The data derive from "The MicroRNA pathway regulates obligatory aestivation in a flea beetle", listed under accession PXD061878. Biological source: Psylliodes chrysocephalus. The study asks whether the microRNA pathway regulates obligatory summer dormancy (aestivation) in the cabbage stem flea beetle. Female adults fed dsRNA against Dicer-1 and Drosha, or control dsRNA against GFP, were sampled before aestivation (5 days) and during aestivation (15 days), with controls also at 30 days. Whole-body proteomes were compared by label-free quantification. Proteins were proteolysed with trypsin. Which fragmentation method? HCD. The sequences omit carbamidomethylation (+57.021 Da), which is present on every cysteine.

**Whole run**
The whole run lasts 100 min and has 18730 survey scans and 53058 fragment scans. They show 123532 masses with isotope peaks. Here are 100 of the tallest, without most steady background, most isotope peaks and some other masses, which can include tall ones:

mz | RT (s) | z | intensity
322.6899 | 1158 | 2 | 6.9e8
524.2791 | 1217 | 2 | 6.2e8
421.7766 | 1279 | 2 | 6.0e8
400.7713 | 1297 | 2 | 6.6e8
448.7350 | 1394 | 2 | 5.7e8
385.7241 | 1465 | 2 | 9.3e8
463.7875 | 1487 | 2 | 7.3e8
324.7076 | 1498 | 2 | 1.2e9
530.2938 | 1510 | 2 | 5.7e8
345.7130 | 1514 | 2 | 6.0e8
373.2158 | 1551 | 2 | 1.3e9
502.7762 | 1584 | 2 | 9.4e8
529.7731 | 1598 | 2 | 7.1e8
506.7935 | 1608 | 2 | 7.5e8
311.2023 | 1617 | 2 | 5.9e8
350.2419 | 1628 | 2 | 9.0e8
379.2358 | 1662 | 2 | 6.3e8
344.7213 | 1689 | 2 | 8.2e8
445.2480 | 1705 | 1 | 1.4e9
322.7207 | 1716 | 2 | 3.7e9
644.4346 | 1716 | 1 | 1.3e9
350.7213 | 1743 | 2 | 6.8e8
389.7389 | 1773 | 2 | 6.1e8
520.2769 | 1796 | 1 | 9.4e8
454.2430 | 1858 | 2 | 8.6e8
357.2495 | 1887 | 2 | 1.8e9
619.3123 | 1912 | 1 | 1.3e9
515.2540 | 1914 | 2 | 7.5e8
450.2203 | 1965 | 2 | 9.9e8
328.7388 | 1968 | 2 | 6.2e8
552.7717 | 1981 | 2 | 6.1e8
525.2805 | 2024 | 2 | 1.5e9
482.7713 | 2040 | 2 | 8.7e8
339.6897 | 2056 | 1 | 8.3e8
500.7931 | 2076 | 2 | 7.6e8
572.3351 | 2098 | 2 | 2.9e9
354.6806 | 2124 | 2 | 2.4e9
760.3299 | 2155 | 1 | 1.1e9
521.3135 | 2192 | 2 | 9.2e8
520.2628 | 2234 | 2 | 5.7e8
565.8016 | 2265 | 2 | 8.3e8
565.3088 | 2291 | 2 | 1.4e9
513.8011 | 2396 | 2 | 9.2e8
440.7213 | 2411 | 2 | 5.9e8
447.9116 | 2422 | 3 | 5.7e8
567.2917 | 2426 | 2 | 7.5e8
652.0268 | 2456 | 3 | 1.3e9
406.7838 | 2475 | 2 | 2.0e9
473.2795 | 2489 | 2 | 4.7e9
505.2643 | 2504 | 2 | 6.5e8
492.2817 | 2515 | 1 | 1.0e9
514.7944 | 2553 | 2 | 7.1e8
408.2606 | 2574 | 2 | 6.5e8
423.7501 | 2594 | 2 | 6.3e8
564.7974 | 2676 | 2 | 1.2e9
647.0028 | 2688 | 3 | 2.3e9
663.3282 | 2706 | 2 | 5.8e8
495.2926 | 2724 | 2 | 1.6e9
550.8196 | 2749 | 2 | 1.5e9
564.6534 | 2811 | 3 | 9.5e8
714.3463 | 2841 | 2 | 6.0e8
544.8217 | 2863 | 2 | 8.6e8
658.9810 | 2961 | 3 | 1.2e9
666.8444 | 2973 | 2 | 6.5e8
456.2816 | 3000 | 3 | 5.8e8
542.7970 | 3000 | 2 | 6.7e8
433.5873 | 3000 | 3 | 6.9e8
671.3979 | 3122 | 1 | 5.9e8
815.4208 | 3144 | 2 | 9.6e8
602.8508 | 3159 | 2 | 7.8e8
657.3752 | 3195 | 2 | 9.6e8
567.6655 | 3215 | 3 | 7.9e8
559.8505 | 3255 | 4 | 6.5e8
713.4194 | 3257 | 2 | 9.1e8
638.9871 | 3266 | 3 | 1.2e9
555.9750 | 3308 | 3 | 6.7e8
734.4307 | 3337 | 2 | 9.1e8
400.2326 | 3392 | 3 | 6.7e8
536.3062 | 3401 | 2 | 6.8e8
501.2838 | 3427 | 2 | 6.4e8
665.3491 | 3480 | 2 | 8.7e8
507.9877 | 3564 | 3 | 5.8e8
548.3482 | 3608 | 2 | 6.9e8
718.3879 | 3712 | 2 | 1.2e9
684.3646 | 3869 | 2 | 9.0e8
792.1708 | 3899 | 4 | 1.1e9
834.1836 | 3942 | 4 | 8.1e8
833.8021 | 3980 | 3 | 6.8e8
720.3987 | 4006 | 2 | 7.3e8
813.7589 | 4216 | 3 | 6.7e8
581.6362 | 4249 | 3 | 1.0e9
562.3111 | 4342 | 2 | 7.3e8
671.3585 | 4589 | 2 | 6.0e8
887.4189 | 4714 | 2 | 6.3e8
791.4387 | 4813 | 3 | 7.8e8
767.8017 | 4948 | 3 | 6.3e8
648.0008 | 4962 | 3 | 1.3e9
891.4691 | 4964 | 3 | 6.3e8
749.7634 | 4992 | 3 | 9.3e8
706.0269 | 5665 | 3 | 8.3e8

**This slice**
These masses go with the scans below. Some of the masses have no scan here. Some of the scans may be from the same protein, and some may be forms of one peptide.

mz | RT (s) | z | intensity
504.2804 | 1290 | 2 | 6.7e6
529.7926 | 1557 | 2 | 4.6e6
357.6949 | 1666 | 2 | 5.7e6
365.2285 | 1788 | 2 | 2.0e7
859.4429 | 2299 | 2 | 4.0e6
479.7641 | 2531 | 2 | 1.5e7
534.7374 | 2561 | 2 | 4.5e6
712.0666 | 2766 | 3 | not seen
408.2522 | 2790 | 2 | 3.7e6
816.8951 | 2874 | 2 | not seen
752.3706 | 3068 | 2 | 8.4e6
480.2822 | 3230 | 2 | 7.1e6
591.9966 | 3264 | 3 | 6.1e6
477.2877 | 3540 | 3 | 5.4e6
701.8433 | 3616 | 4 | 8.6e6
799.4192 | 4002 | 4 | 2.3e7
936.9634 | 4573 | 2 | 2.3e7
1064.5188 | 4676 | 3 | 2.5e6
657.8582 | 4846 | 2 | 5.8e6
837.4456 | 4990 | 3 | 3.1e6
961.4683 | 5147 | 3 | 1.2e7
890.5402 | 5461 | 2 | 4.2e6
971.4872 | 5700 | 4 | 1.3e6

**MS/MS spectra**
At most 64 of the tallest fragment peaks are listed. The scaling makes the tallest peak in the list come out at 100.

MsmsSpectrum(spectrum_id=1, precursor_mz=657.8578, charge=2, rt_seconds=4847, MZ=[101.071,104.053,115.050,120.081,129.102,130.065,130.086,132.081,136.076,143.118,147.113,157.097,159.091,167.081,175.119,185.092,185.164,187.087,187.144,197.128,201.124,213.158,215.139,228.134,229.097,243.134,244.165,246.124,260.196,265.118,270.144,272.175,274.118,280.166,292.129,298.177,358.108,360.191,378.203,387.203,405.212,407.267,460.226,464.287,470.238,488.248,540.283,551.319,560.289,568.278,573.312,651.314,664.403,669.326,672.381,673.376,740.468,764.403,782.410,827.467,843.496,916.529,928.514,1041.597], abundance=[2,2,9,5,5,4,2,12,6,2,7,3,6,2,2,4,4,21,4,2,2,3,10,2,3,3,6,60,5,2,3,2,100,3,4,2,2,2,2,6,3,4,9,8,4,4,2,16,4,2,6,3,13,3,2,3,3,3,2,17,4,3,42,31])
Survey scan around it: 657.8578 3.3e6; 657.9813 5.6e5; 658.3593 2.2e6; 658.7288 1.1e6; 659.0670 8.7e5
Top candidate: SWITYISGFLK 0.99
Source protein: Amine oxidase (PSYICH_LOCUS12640, A0A9P0GFJ3)
Annotated peaks: imm(F) (120.08) | y1-H2O (129.10) | y1-NH3 (130.09) | imm(Y) (136.08) | y1 (147.11) | imm(W) (159.09) | internal-IT-CO (187.14) | internal-IT-H2O (197.13) | internal-IS (201.12) | internal-IT (215.14) | a2 (246.12) | y2 (260.20) | internal-TY (265.12) | b2 (274.12) | internal-SGF (292.13) | internal-ITY-H2O (360.19) | internal-ITY (378.20) | b3 (387.20) | internal-ISGF (405.21) | y3 (407.27) | y4 (464.29) | b4-H2O (470.24) | b4 (488.25) | y5 (551.32) | b5 (651.31) | y6 (664.40) | b6 (764.40) | y7 (827.47) | y8 (928.51) | y9 (1041.60)

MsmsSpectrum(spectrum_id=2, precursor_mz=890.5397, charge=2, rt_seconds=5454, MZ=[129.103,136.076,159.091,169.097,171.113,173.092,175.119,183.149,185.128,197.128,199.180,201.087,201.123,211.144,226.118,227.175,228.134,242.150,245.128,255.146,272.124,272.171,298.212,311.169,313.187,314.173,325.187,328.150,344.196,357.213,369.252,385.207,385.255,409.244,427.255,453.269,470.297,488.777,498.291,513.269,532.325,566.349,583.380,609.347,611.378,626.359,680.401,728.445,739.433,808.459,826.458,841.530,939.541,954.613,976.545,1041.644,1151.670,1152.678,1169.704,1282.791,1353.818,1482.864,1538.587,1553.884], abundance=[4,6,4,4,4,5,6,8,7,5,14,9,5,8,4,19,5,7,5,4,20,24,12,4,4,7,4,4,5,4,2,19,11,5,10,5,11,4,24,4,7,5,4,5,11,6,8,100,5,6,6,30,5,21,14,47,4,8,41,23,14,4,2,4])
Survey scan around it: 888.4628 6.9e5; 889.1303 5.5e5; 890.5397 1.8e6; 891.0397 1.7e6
Top candidate: LLAEALQSLIPVFIPR 0.99
Source protein: Membrane-associated protein Hem (PSYICH_LOCUS2994, A0A9P0CH16)
Annotated peaks: internal-AE-CO (173.09) | y1 (175.12) | internal-IP-CO (183.15) | internal-LA (185.13) | internal-PV (197.13) | a2 (199.18) | internal-AE (201.09) | internal-SL (201.12) | internal-IP (211.14) | b2 (227.18) | internal-LQ (242.15) | y2-NH3 (255.15) | internal-AEA (272.12) | y2 (272.17) | b3 (298.21) | internal-ALQ (313.19) | internal-LAE (314.17) | internal-PVF (344.20) | internal-LAEA (385.21) | y3 (385.26) | b4-H2O (409.24) | b4 (427.26) | a5 (470.30) | b5 (498.29) | y4 (532.33) | a6 (583.38) | b6 (611.38) | y6 (728.45) | b7 (739.43) | b8-H2O (808.46) | y7 (841.53) | b9 (939.54) | y8 (954.61) | y9 (1041.64) | y10-NH3 (1152.68) | y10 (1169.70) | y11 (1282.79) | y12 (1353.82) | y13 (1482.86)

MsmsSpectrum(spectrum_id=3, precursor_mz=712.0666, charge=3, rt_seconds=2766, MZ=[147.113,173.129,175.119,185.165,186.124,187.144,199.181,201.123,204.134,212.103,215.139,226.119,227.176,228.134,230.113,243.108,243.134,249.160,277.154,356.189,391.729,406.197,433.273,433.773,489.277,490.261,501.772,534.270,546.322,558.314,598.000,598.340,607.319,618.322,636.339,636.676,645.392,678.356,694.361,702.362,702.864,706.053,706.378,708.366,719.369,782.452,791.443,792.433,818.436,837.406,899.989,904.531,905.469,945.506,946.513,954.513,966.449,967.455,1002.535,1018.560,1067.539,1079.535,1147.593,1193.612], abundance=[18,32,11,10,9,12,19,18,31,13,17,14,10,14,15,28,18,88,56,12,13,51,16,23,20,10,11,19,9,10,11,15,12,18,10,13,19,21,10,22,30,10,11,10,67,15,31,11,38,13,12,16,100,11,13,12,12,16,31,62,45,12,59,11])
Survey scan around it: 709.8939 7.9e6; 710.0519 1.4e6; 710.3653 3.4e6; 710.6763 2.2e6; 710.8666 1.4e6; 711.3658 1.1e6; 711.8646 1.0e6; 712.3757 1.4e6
Top candidate: ILDHQALINIGYHVQTIGK selected as M+1 0.99
Source protein: UDP-glucose 6-dehydrogenase (PSYICH_LOCUS4209, A0A9P0CR88)
Annotated peaks: y1 (147.11) | y2-H2O (186.12) | a2 (199.18) | y4-NH3++ (201.12) | y2 (204.13) | b2 (227.18) | y7++ (391.73) | y9++ (501.77) | y5 (546.32) | y10++ (558.31) | y16+++ (598.00) | y16+++ 13C (598.34) | b5 (607.32) | y17+++ (636.34) | y17+++ 13C (636.68) | y6 (645.39) | b6 (678.36) | parent-NH3+++ (706.05) | y7 (782.45) | b7 (791.44) | b16-H2O++ (899.99) | b8 (904.53) | y8 (945.51) | y8 13C (946.51) | y9 (1002.54) | b9 (1018.56)

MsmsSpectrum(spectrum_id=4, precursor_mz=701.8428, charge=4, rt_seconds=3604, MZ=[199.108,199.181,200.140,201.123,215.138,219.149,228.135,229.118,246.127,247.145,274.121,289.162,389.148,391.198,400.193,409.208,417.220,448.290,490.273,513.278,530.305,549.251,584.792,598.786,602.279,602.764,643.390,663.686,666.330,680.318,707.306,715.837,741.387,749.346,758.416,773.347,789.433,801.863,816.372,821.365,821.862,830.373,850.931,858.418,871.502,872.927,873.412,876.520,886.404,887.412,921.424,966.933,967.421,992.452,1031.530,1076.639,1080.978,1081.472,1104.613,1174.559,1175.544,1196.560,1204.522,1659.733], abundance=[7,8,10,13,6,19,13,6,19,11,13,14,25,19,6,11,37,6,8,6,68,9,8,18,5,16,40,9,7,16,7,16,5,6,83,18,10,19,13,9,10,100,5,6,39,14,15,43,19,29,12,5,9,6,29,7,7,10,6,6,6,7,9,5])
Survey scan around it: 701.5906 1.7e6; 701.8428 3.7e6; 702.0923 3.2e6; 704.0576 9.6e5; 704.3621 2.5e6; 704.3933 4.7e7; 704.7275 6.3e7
Top candidate: FVSHMFHPNVYADGGICLDILQNR selected as M+1 0.99
Source protein: E2 ubiquitin-conjugating enzyme (PSYICH_LOCUS2293, A0A9P0G622)
Annotated peaks: internal-LD-CO (201.12) | a2 (219.15) | internal-GGI (228.14) | internal-LD (229.12) | internal-IC-CO (246.13) | b2 (247.15) | internal-IC (274.12) | y2 (289.16) | internal-CLD (389.15) | y3-NH3 (400.19) | y3 (417.22) | y4-NH3 (513.28) | y4 (530.31) | b9++ (549.25) | b10++ (598.79) | b5 (602.28) | y5 (643.39) | b11++ (680.32) | b12++ (715.84) | y6-NH3 (741.39) | b6 (749.35) | y6 (758.42) | b13++ (773.35) | b14++ (801.86) | b15-H2O++ (821.37) | b15-NH3++ (821.86) | b15++ (830.37) | y7 (871.50) | b7 (886.40) | b7 13C (887.41) | b17++ (966.93) | y8 (1031.53) | b19++ (1080.98) | b19++ 13C (1081.47) | b10 (1196.56) | b15 (1659.73)

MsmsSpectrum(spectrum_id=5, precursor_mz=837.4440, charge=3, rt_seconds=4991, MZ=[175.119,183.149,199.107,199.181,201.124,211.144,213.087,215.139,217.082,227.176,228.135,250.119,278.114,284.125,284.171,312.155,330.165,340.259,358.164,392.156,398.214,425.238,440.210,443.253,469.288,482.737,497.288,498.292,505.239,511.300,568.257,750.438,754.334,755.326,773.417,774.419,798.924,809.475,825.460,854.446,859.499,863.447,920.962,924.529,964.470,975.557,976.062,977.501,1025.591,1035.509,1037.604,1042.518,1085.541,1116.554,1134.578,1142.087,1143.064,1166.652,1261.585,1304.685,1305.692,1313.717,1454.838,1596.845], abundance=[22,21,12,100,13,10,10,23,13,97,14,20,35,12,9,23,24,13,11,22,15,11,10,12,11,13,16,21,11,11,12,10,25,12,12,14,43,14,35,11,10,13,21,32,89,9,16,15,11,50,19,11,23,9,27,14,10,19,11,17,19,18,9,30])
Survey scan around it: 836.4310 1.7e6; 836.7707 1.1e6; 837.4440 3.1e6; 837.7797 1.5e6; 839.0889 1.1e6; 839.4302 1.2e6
Top candidate: IILSEIDEPDAFEIVSQVLNHK selected as M+1 0.99
Source protein: GHMP kinase N-terminal domain-containing protein (PSYICH_LOCUS8220, A0A9P0CZL2)
Annotated peaks: a2 (199.18) | internal-LS (201.12) | internal-PD (213.09) | internal-SE (217.08) | b2 (227.18) | internal-QV (228.14) | internal-PDA (284.13) | y2 (284.17) | internal-LSE-H2O (312.16) | internal-LSE (330.17) | b3 (340.26) | internal-EID (358.16) | y3 (398.21) | internal-ILSE (443.25) | y4 (511.30) | y14++ (798.92) | y7 (825.46) | y15-H2O++ (854.45) | y15++ (863.45) | y16++ (920.96) | y8 (924.53) | y17++ (977.50) | y9 (1037.60) | y19++ (1085.54) | y20++ (1142.09) | y10 (1166.65) | y11 (1313.72) | y14 (1596.85)

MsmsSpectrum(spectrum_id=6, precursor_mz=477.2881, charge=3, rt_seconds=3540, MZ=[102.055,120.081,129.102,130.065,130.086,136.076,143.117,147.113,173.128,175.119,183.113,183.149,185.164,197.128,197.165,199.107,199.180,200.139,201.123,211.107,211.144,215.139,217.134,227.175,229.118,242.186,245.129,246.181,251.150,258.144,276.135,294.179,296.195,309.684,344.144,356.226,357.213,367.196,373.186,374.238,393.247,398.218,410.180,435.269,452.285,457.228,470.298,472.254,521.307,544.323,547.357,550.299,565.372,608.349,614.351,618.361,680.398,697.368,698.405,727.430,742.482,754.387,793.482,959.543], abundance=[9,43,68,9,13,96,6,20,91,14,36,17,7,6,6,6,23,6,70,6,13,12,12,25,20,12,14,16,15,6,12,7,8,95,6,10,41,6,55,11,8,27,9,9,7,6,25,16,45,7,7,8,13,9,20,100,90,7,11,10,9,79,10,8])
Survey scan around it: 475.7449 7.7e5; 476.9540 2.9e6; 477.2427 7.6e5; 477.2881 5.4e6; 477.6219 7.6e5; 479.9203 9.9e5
Top candidate: EVIKLDLPFQVK selected as M+1 0.99
Source protein: RZZ complex subunit KNTC1/ROD C-terminal domain-containing protein (PSYICH_LOCUS7244, A0A9P0G801)
Annotated peaks: a1 (102.06) | imm(F) (120.08) | y1-H2O (129.10) | y1-NH3 (130.09) | y1 (147.11) | internal-LP-CO (183.15) | a2 (201.12) | b2-H2O (211.11) | internal-LP (211.14) | internal-PF-CO (217.13) | b2 (229.12) | internal-IK (242.19) | internal-PF (245.13) | y2 (246.18) | internal-FQ (276.14) | y5++ (309.68) | y3-H2O (356.23) | y3-NH3 (357.21) | internal-PFQ (373.19) | y3 (374.24) | b4-H2O (452.29) | b4 (470.30) | internal-PFQV (472.25) | y4 (521.31) | y9++ (544.32) | b5-H2O (565.37) | y5 (618.36) | b6-H2O (680.40) | b6 (698.41) | b7-H2O (793.48) | y8 (959.54)

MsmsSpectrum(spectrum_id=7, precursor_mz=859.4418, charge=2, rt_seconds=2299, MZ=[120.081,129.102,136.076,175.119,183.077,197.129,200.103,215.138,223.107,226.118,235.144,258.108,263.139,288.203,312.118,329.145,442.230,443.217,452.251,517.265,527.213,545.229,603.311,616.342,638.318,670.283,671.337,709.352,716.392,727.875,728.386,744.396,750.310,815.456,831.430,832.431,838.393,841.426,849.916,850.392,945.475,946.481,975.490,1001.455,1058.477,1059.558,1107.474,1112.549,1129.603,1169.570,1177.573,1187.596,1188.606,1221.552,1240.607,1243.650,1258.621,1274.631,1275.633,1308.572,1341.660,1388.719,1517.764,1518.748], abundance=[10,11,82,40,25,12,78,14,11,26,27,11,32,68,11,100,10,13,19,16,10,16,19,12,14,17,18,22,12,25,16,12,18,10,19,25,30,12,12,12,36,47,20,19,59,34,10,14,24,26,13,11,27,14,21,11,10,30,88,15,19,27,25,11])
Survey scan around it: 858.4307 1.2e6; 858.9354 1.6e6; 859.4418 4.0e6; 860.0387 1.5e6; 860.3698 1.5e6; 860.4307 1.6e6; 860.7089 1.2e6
Top candidate: no reliable match

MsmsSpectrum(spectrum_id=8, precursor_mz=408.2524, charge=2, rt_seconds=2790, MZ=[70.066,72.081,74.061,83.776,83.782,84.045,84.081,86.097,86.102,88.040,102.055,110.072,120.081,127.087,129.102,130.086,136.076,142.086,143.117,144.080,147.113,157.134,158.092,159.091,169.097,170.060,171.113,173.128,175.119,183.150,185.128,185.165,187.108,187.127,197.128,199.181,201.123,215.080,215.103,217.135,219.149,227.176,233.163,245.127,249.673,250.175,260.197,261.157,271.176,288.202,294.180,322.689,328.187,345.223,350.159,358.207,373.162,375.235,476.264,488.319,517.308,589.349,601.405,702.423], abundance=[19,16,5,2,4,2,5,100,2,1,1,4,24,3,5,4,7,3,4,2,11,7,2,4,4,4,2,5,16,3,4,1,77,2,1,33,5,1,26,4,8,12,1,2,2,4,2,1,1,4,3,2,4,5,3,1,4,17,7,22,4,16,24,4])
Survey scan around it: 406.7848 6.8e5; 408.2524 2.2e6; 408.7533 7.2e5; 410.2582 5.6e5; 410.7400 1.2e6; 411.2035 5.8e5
Top candidate: DVLLSLR 0.95
Source protein: Membrane-associated protein Hem (PSYICH_LOCUS2994, A0A9P0CH16)
Annotated peaks: imm(V) (72.08) | imm(L/I) (86.10) | a1 (88.04) | y1-NH3 (158.09) | internal-LS-CO (173.13) | y1 (175.12) | a2 (187.11) | internal-LL-CO (199.18) | internal-LS (201.12) | b2 (215.10) | internal-LL (227.18) | y2-NH3 (271.18) | y2 (288.20) | b3 (328.19) | y3-NH3 (358.21) | y3 (375.24) | y4 (488.32) | y5 (601.41)

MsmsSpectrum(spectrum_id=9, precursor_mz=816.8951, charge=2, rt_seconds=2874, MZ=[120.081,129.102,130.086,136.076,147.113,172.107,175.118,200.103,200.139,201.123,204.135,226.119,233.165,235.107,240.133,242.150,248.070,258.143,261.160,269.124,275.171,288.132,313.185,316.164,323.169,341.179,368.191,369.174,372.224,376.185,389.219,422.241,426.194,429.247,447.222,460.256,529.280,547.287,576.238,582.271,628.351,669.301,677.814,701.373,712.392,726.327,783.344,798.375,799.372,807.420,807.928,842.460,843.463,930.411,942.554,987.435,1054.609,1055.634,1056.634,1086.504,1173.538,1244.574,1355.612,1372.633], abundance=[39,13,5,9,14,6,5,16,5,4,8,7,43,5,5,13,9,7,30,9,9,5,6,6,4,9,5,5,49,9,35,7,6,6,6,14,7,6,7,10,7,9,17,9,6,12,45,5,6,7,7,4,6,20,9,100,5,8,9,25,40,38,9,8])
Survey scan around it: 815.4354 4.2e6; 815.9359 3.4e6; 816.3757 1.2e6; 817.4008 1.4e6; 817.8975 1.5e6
Top candidate: FLQASVGFGGSCFQK 0.99
Source protein: UDP-glucose 6-dehydrogenase (PSYICH_LOCUS4209, A0A9P0CR88)
Annotated peaks: imm(F) (120.08) | y1-H2O (129.10) | y1-NH3 (130.09) | y1 (147.11) | internal-QA-CO (172.11) | internal-QA (200.10) | a2 (233.17) | internal-LQ (242.15) | internal-SC (248.07) | y2-NH3 (258.14) | b2 (261.16) | y2 (275.17) | internal-LQA (313.19) | b3 (389.22) | y3 (422.24) | b4 (460.26) | b5-H2O (529.28) | b5 (547.29) | y4 (582.27) | b6-H2O (628.35) | y5 (669.30) | y13-H2O++ (677.81) | y6 (726.33) | y7 (783.34) | y8 (930.41) | y9 (987.44) | y10 (1086.50) | y11 (1173.54) | y12 (1244.57) | y13-NH3 (1355.61) | y13 (1372.63)

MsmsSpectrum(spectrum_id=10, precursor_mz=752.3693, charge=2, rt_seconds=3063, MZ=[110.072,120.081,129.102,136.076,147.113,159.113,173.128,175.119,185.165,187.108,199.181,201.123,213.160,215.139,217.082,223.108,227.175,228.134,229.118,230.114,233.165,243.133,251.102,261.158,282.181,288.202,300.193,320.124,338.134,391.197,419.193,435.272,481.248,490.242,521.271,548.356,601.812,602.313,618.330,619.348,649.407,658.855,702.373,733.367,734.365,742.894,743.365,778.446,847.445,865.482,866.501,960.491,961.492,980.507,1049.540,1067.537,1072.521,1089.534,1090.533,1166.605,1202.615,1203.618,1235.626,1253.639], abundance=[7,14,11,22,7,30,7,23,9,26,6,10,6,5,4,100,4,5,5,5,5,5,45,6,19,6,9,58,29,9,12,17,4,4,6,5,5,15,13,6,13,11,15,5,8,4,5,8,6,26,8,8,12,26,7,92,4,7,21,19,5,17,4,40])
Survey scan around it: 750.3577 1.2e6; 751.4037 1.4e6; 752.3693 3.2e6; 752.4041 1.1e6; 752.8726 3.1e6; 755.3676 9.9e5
Top candidate: SYSVSDSETIFLR 0.99
Source protein: Alpha-galactosidase (PSYICH_LOCUS485, A0A9P0G5B0)
Annotated peaks: imm(F) (120.08) | imm(Y) (136.08) | internal-SV-CO (159.11) | y1 (175.12) | internal-SV (187.11) | internal-TI (215.14) | internal-SE (217.08) | a2 (223.11) | internal-IF-CO (233.17) | b2 (251.10) | internal-IF (261.16) | y2 (288.20) | b3-H2O (320.12) | b3 (338.13) | b4-H2O (419.19) | y3 (435.27) | y4 (548.36) | y5 (649.41) | parent-H2O++ (743.37) | y6 (778.45) | y7 (865.48) | y8 (980.51) | y9 (1067.54) | y10 (1166.61) | y11-H2O (1235.63) | y11 (1253.64)

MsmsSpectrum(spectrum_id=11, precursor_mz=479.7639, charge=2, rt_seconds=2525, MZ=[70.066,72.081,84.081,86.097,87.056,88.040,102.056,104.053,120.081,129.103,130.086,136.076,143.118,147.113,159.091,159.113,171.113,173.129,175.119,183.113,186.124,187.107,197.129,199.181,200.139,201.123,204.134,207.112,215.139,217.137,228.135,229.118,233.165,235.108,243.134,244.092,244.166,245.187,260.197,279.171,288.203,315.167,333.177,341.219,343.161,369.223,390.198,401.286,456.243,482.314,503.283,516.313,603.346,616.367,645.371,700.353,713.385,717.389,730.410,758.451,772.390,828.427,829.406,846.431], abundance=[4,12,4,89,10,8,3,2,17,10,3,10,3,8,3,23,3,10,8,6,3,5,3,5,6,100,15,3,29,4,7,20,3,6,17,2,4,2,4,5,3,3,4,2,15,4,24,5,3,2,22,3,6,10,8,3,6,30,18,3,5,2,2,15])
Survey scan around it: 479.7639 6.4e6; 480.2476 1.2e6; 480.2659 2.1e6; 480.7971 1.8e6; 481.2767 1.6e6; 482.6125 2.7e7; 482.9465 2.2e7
Top candidate: DLNLLGEGK 0.99
Source protein: Amine oxidase (PSYICH_LOCUS12640, A0A9P0GFJ3)
Annotated peaks: imm(K-NH3) (84.08) | imm(L/I) (86.10) | imm(N) (87.06) | a1 (88.04) | imm(E) (102.06) | y1-H2O (129.10) | y1-NH3 (130.09) | internal-LG-CO (143.12) | y1 (147.11) | internal-LG (171.11) | y2-H2O (186.12) | y2-NH3 (187.11) | internal-LN-CO (200.14) | a2 (201.12) | y2 (204.13) | internal-LN (228.14) | b2 (229.12) | internal-GEG (244.09) | a3 (315.17) | y3 (333.18) | internal-LNL (341.22) | b3 (343.16) | y4 (390.20) | b4 (456.24) | y5 (503.28) | y6 (616.37) | y7-NH3 (713.39) | y7 (730.41)

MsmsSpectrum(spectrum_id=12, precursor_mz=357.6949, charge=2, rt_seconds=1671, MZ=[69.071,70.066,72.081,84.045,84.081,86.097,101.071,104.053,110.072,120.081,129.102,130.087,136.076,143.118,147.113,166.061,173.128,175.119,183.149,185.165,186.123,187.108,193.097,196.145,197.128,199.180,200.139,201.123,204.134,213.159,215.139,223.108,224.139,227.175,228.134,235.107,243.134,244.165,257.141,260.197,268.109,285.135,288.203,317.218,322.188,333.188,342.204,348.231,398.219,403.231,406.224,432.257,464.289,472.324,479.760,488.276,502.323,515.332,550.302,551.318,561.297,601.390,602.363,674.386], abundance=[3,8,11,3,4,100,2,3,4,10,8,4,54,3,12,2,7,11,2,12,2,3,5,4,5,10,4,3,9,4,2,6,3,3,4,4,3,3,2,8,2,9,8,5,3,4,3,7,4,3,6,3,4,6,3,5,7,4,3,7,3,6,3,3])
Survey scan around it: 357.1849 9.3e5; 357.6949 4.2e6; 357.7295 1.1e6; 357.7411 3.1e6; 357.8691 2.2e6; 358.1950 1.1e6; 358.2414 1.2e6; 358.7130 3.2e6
Top candidate: no peptide assigned

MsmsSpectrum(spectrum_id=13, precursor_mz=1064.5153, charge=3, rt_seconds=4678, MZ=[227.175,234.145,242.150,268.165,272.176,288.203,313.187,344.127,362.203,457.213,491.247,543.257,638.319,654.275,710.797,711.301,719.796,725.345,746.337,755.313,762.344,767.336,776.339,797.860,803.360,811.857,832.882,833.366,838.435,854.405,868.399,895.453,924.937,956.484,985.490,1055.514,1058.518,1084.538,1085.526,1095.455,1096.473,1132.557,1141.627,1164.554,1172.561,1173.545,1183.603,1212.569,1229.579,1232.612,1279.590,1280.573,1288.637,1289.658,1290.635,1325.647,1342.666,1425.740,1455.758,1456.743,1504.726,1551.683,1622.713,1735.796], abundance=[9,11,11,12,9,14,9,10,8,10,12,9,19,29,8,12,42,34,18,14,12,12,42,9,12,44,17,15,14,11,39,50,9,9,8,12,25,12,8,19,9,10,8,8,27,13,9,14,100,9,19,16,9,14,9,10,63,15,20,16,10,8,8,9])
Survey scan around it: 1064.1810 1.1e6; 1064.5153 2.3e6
Top candidate: IAPFSGPGHWNDPDMLIIGNYGLSFEQSK selected as M+1 0.99
Source protein: Alpha-galactosidase (PSYICH_LOCUS485, A0A9P0G5B0)
Annotated peaks: internal-LI (227.18) | y2 (234.15) | internal-PDM (344.13) | y3 (362.20) | internal-PDML (457.21) | y4 (491.25) | internal-PFSGPG (543.26) | y5 (638.32) | y6 (725.35) | b14++ (746.34) | b15++ (811.86) | y7 (838.44) | b16++ (868.40) | y8 (895.45) | b17++ (924.94) | y17++ (956.48) | y9 (1058.52) | b11 (1164.55) | y10 (1172.56) | y11-NH3 (1212.57) | y11 (1229.58) | b12 (1279.59) | y12-NH3 (1325.65) | y12 (1342.67) | y13 (1455.76) | b15 (1622.71) | b16 (1735.80)

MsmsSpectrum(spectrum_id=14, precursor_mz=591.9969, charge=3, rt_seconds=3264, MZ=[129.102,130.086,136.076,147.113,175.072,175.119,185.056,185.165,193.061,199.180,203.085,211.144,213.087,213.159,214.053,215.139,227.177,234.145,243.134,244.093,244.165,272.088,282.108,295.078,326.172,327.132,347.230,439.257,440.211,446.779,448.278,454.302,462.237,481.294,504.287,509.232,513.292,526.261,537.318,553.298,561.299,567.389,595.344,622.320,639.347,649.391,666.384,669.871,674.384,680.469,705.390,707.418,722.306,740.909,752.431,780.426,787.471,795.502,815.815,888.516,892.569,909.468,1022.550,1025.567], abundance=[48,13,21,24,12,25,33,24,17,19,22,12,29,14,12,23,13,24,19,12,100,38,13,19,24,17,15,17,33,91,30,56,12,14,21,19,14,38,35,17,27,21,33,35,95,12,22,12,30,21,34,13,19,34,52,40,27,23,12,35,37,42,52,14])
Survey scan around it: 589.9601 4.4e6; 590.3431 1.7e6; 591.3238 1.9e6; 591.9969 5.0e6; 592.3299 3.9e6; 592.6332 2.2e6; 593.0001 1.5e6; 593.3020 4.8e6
Top candidate: KAPDNLILENAFTLSK 0.99
Source protein: Ceramide synthase 6 (PSYICH_LOCUS3184, A0A9P0G8V3)
Annotated peaks: y1-H2O (129.10) | y1-NH3 (130.09) | y1 (147.11) | y2 (234.15) | internal-PDN (327.13) | y3 (347.23) | internal-PDNL (440.21) | y4 (448.28) | internal-NLIL (454.30) | b5-NH3 (509.23) | b5 (526.26) | internal-PDNLI (553.30) | y5 (595.34) | b6-NH3 (622.32) | b6 (639.35) | y6 (666.38) | b7 (752.43) | y7 (780.43) | y8 (909.47) | y9 (1022.55)
Another precursor seems to contribute: M[Oxidation]M[Oxidation]AAELAHTLLSLGER (3+, m/z 592.30): y1 (175.12) | b2 (295.08) | y5 (561.30) | y6 (674.38) | y7 (787.47) | y8 (888.52)

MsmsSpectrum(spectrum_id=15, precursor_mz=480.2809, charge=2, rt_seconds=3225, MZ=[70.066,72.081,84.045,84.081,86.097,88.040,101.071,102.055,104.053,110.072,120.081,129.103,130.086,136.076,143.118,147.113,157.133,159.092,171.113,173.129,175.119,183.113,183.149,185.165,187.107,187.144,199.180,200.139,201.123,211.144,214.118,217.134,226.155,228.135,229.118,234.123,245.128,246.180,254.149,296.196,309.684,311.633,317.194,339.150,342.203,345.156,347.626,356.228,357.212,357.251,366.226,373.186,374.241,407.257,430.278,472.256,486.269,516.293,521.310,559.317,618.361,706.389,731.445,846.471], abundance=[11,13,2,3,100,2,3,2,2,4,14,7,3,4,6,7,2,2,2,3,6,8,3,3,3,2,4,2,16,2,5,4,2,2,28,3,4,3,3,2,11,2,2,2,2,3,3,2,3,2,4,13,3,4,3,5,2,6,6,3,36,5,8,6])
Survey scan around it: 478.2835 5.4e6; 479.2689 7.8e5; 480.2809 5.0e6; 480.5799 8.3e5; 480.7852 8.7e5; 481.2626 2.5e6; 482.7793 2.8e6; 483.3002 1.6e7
Top candidate: LDLPFQVK 0.99
Source protein: RZZ complex subunit KNTC1/ROD C-terminal domain-containing protein (PSYICH_LOCUS7244, A0A9P0G801)
Annotated peaks: imm(P) (70.07) | imm(V) (72.08) | imm(Q-NH3) (84.05) | imm(K-NH3) (84.08) | imm(L/I) (86.10) | imm(D) (88.04) | imm(Q) (101.07) | imm(F) (120.08) | y1-H2O (129.10) | y1-NH3 (130.09) | y1 (147.11) | internal-LP-CO (183.15) | internal-QV-CO (200.14) | a2 (201.12) | internal-LP (211.14) | internal-PF-CO (217.13) | internal-QV (228.14) | b2 (229.12) | internal-PF (245.13) | y2 (246.18) | y5++ (309.68) | b3 (342.20) | y3-H2O (356.23) | y3-NH3 (357.21) | y6++ (366.23) | internal-PFQ (373.19) | y3 (374.24) | internal-PFQV (472.26) | internal-LPFQ (486.27) | y4 (521.31) | y5 (618.36) | y6 (731.45) | y7 (846.47)

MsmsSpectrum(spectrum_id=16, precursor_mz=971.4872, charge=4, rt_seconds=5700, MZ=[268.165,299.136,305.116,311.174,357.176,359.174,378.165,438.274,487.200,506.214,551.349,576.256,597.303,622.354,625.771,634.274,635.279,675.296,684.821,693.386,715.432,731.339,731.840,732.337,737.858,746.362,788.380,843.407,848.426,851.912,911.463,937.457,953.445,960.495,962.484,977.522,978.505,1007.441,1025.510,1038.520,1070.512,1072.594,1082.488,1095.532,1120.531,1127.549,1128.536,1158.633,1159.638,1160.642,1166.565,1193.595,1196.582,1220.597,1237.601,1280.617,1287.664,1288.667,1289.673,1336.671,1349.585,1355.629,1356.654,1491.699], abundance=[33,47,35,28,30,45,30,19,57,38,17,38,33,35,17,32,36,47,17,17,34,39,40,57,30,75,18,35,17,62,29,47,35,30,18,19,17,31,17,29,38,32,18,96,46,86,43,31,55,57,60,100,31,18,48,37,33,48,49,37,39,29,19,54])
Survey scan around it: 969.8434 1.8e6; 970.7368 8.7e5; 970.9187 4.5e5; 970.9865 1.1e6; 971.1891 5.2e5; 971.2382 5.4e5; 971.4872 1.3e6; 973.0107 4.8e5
Top candidate: WSPTYDVSAILTSIQSLLSDPNPNSPANSMAAQLYK selected as M+3 0.90
Source protein: E2 ubiquitin-conjugating enzyme (PSYICH_LOCUS2293, A0A9P0G622)
Annotated peaks: internal-PNS (299.14) | internal-YDV (378.17) | y11++ (597.30) | y5 (622.35) | b5 (635.28) | y6 (693.39) | y14-NH3++ (737.86) | y14++ (746.36) | y16-NH3++ (843.41) | y16++ (851.91) | y8 (911.46) | b9 (1007.44) | y9 (1025.51) | b10 (1120.53) | y11 (1193.60) | y12 (1280.62) | y14 (1491.70)

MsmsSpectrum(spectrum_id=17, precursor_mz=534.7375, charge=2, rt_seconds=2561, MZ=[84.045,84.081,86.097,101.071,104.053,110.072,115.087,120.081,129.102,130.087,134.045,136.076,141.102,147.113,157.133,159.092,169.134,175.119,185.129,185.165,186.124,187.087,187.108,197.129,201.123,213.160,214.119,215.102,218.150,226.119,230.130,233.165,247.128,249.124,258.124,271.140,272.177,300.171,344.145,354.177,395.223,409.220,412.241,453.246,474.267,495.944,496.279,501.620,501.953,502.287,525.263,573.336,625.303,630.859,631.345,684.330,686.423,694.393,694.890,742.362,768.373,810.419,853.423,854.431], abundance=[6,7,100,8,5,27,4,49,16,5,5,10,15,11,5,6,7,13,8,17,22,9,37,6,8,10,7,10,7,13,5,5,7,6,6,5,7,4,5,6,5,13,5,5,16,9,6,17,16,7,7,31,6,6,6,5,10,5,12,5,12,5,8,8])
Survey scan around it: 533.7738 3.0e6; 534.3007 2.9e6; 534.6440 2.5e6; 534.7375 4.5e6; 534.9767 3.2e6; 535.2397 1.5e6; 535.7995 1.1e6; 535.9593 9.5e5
Top candidate: ACVEQSFID 0.85; or something unlisted 0.15
Source protein: E2 ubiquitin-conjugating enzyme (PSYICH_LOCUS2293, A0A9P0G622)
Annotated peaks: imm(E-H2O) (84.05) | imm(L/I) (86.10) | imm(Q) (101.07) | imm(F) (120.08) | y1 (134.05) | y2 (247.13)

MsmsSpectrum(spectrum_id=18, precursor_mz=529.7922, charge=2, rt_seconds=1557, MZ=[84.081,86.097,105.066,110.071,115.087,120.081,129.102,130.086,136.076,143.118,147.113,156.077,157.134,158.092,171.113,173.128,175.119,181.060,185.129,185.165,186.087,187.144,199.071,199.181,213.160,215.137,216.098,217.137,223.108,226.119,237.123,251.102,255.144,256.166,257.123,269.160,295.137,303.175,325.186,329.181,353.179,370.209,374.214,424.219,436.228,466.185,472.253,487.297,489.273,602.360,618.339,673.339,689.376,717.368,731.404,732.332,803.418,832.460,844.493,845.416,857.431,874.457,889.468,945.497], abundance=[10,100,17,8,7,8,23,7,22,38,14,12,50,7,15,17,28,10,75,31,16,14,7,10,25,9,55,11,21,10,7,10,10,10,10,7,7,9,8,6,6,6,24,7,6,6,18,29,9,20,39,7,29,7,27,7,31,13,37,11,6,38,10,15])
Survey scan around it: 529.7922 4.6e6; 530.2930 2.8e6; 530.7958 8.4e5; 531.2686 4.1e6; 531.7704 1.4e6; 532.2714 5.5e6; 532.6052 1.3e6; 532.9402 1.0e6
Top candidate: LAANAMLAQR 0.99
Source protein: UDP-glucose 6-dehydrogenase (PSYICH_LOCUS4209, A0A9P0CR88)
Annotated peaks: imm(L/I) (86.10) | a2 (157.13) | y1-NH3 (158.09) | y1 (175.12) | b2 (185.13) | internal-AN (186.09) | b3 (256.17) | internal-AAN (257.12) | y2 (303.18) | b4-NH3 (353.18) | b4 (370.21) | y3 (374.21) | b5-NH3 (424.22) | y4 (487.30) | y5 (618.34) | y6 (689.38) | y7 (803.42) | y8-NH3 (857.43) | y8 (874.46) | y9 (945.50)

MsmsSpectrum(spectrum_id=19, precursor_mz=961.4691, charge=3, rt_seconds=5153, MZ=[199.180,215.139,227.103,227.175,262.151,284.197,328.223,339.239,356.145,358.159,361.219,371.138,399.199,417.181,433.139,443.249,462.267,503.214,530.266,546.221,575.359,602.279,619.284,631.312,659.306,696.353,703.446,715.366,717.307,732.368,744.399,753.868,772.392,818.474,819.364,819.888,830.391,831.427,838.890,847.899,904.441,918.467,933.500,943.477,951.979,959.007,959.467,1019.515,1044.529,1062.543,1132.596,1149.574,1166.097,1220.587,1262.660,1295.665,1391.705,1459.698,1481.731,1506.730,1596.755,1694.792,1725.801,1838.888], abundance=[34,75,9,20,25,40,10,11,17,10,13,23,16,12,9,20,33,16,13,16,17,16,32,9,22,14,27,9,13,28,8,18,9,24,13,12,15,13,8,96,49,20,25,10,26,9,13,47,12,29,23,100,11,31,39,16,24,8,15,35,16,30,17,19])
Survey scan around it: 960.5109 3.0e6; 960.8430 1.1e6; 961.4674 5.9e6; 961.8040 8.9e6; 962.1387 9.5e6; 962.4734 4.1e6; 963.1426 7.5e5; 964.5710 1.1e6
Top candidate: no reliable match

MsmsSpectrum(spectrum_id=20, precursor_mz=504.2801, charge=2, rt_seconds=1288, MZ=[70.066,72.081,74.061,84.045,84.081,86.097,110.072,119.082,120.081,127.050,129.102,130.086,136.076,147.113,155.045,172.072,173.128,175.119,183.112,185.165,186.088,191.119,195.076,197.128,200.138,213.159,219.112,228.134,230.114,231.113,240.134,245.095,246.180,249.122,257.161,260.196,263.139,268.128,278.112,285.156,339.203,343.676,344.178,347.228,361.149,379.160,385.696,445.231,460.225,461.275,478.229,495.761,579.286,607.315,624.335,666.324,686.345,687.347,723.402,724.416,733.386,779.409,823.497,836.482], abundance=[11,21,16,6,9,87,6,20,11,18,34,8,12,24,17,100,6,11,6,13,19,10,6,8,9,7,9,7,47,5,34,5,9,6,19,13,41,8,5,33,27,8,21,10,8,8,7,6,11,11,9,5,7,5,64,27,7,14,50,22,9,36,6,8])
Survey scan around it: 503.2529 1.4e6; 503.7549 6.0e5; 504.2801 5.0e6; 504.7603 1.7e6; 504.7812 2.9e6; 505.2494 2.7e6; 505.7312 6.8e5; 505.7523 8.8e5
Top candidate: GNIVYNTVK 0.99
Source protein: Amine oxidase (PSYICH_LOCUS12640, A0A9P0GFJ3)
Annotated peaks: imm(V) (72.08) | imm(T) (74.06) | imm(K-NH3) (84.08) | imm(L/I) (86.10) | y1-H2O (129.10) | y1-NH3 (130.09) | imm(Y) (136.08) | y1 (147.11) | b2-NH3 (155.05) | b2 (172.07) | internal-IV-CO (185.17) | internal-NI-CO (200.14) | internal-IV (213.16) | internal-NI (228.13) | y2 (246.18) | a3 (257.16) | internal-VY (263.14) | b3-NH3 (268.13) | internal-YN (278.11) | b3 (285.16) | y3 (347.23) | internal-YNT-H2O (361.15) | internal-YNT (379.16) | y4 (461.28) | internal-VYNT (478.23) | parent-NH3++ (495.76) | y5-NH3 (607.32) | y5 (624.34) | y6 (723.40) | y7 (836.48)

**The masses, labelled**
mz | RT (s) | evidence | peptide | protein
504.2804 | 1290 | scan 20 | GNIVYNTVK | Amine oxidase (A0A9P0GFJ3)
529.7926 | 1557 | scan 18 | LAANAMLAQR | UDP-glucose 6-dehydrogenase (A0A9P0CR88)
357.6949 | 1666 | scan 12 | unassigned | -
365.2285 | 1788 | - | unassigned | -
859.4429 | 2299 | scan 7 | unassigned | -
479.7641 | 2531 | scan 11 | DLNLLGEGK | Amine oxidase (A0A9P0GFJ3)
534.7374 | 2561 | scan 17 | ACVEQSFID | E2 ubiquitin-conjugating enzyme (A0A9P0G622)
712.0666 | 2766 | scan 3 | ILDHQALINIGYHVQTIGK selected as M+1 | UDP-glucose 6-dehydrogenase (A0A9P0CR88)
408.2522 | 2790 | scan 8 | DVLLSLR | Membrane-associated protein Hem (A0A9P0CH16)
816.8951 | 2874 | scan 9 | FLQASVGFGGSCFQK | UDP-glucose 6-dehydrogenase (A0A9P0CR88)
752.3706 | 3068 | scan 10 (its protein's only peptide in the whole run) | SYSVSDSETIFLR | Alpha-galactosidase (A0A9P0G5B0) (rests on one peptide)
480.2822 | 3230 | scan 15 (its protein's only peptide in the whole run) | LDLPFQVK | RZZ complex subunit KNTC1/ROD C-terminal domain-containing protein (A0A9P0G801) (rests on one peptide)
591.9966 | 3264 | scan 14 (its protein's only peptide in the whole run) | KAPDNLILENAFTLSK | Ceramide synthase 6 (A0A9P0G8V3) (rests on one peptide)
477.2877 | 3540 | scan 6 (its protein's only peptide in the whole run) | EVIKLDLPFQVK selected as M+1 | RZZ complex subunit KNTC1/ROD C-terminal domain-containing protein (A0A9P0G801) (rests on one peptide)
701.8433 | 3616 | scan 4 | FVSHMFHPNVYADGGICLDILQNR selected as M+1 | E2 ubiquitin-conjugating enzyme (A0A9P0G622)
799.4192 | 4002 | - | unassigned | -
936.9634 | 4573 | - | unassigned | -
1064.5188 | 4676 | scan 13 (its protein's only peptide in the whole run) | IAPFSGPGHWNDPDMLIIGNYGLSFEQSK selected as M+1 | Alpha-galactosidase (A0A9P0G5B0) (rests on one peptide)
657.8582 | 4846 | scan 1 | SWITYISGFLK | Amine oxidase (A0A9P0GFJ3)
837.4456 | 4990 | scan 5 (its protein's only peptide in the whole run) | IILSEIDEPDAFEIVSQVLNHK selected as M+1 | GHMP kinase N-terminal domain-containing protein (A0A9P0CZL2) (rests on one peptide)
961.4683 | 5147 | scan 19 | unassigned | -
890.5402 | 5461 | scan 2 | LLAEALQSLIPVFIPR | Membrane-associated protein Hem (A0A9P0CH16)
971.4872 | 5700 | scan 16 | WSPTYDVSAILTSIQSLLSDPNPNSPANSMAAQLYK selected as M+3 | E2 ubiquitin-conjugating enzyme (A0A9P0G622)

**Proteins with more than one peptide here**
- Scans 1, 11 and 20: 3 peptides of Amine oxidase (PSYICH_LOCUS12640, A0A9P0GFJ3). These scans cover residues 84-101 and 347-357 of its 491 residues.
- Scans 2 and 8: 2 peptides of Membrane-associated protein Hem (PSYICH_LOCUS2994, A0A9P0CH16). These scans cover residues 197-212 and 875-881 of its 1123 residues.
- Scans 3, 9 and 18: 3 peptides of UDP-glucose 6-dehydrogenase (PSYICH_LOCUS4209, A0A9P0CR88). These scans cover residues 220-229, 264-278 and 444-462 of its 464 residues.
- Scans 4, 16 and 17: 3 peptides of E2 ubiquitin-conjugating enzyme (PSYICH_LOCUS2293, A0A9P0G622). These scans cover residues 72-131 and 143-151 of its 151 residues.
- Scans 6 and 15: 2 peptides of RZZ complex subunit KNTC1/ROD C-terminal domain-containing protein (PSYICH_LOCUS7244, A0A9P0G801). These scans cover residues 221-232 of its 1989 residues.
- Scans 10 and 13: 2 peptides of Alpha-galactosidase (PSYICH_LOCUS485, A0A9P0G5B0). These scans cover residues 244-272 and 388-400 of its 414 residues.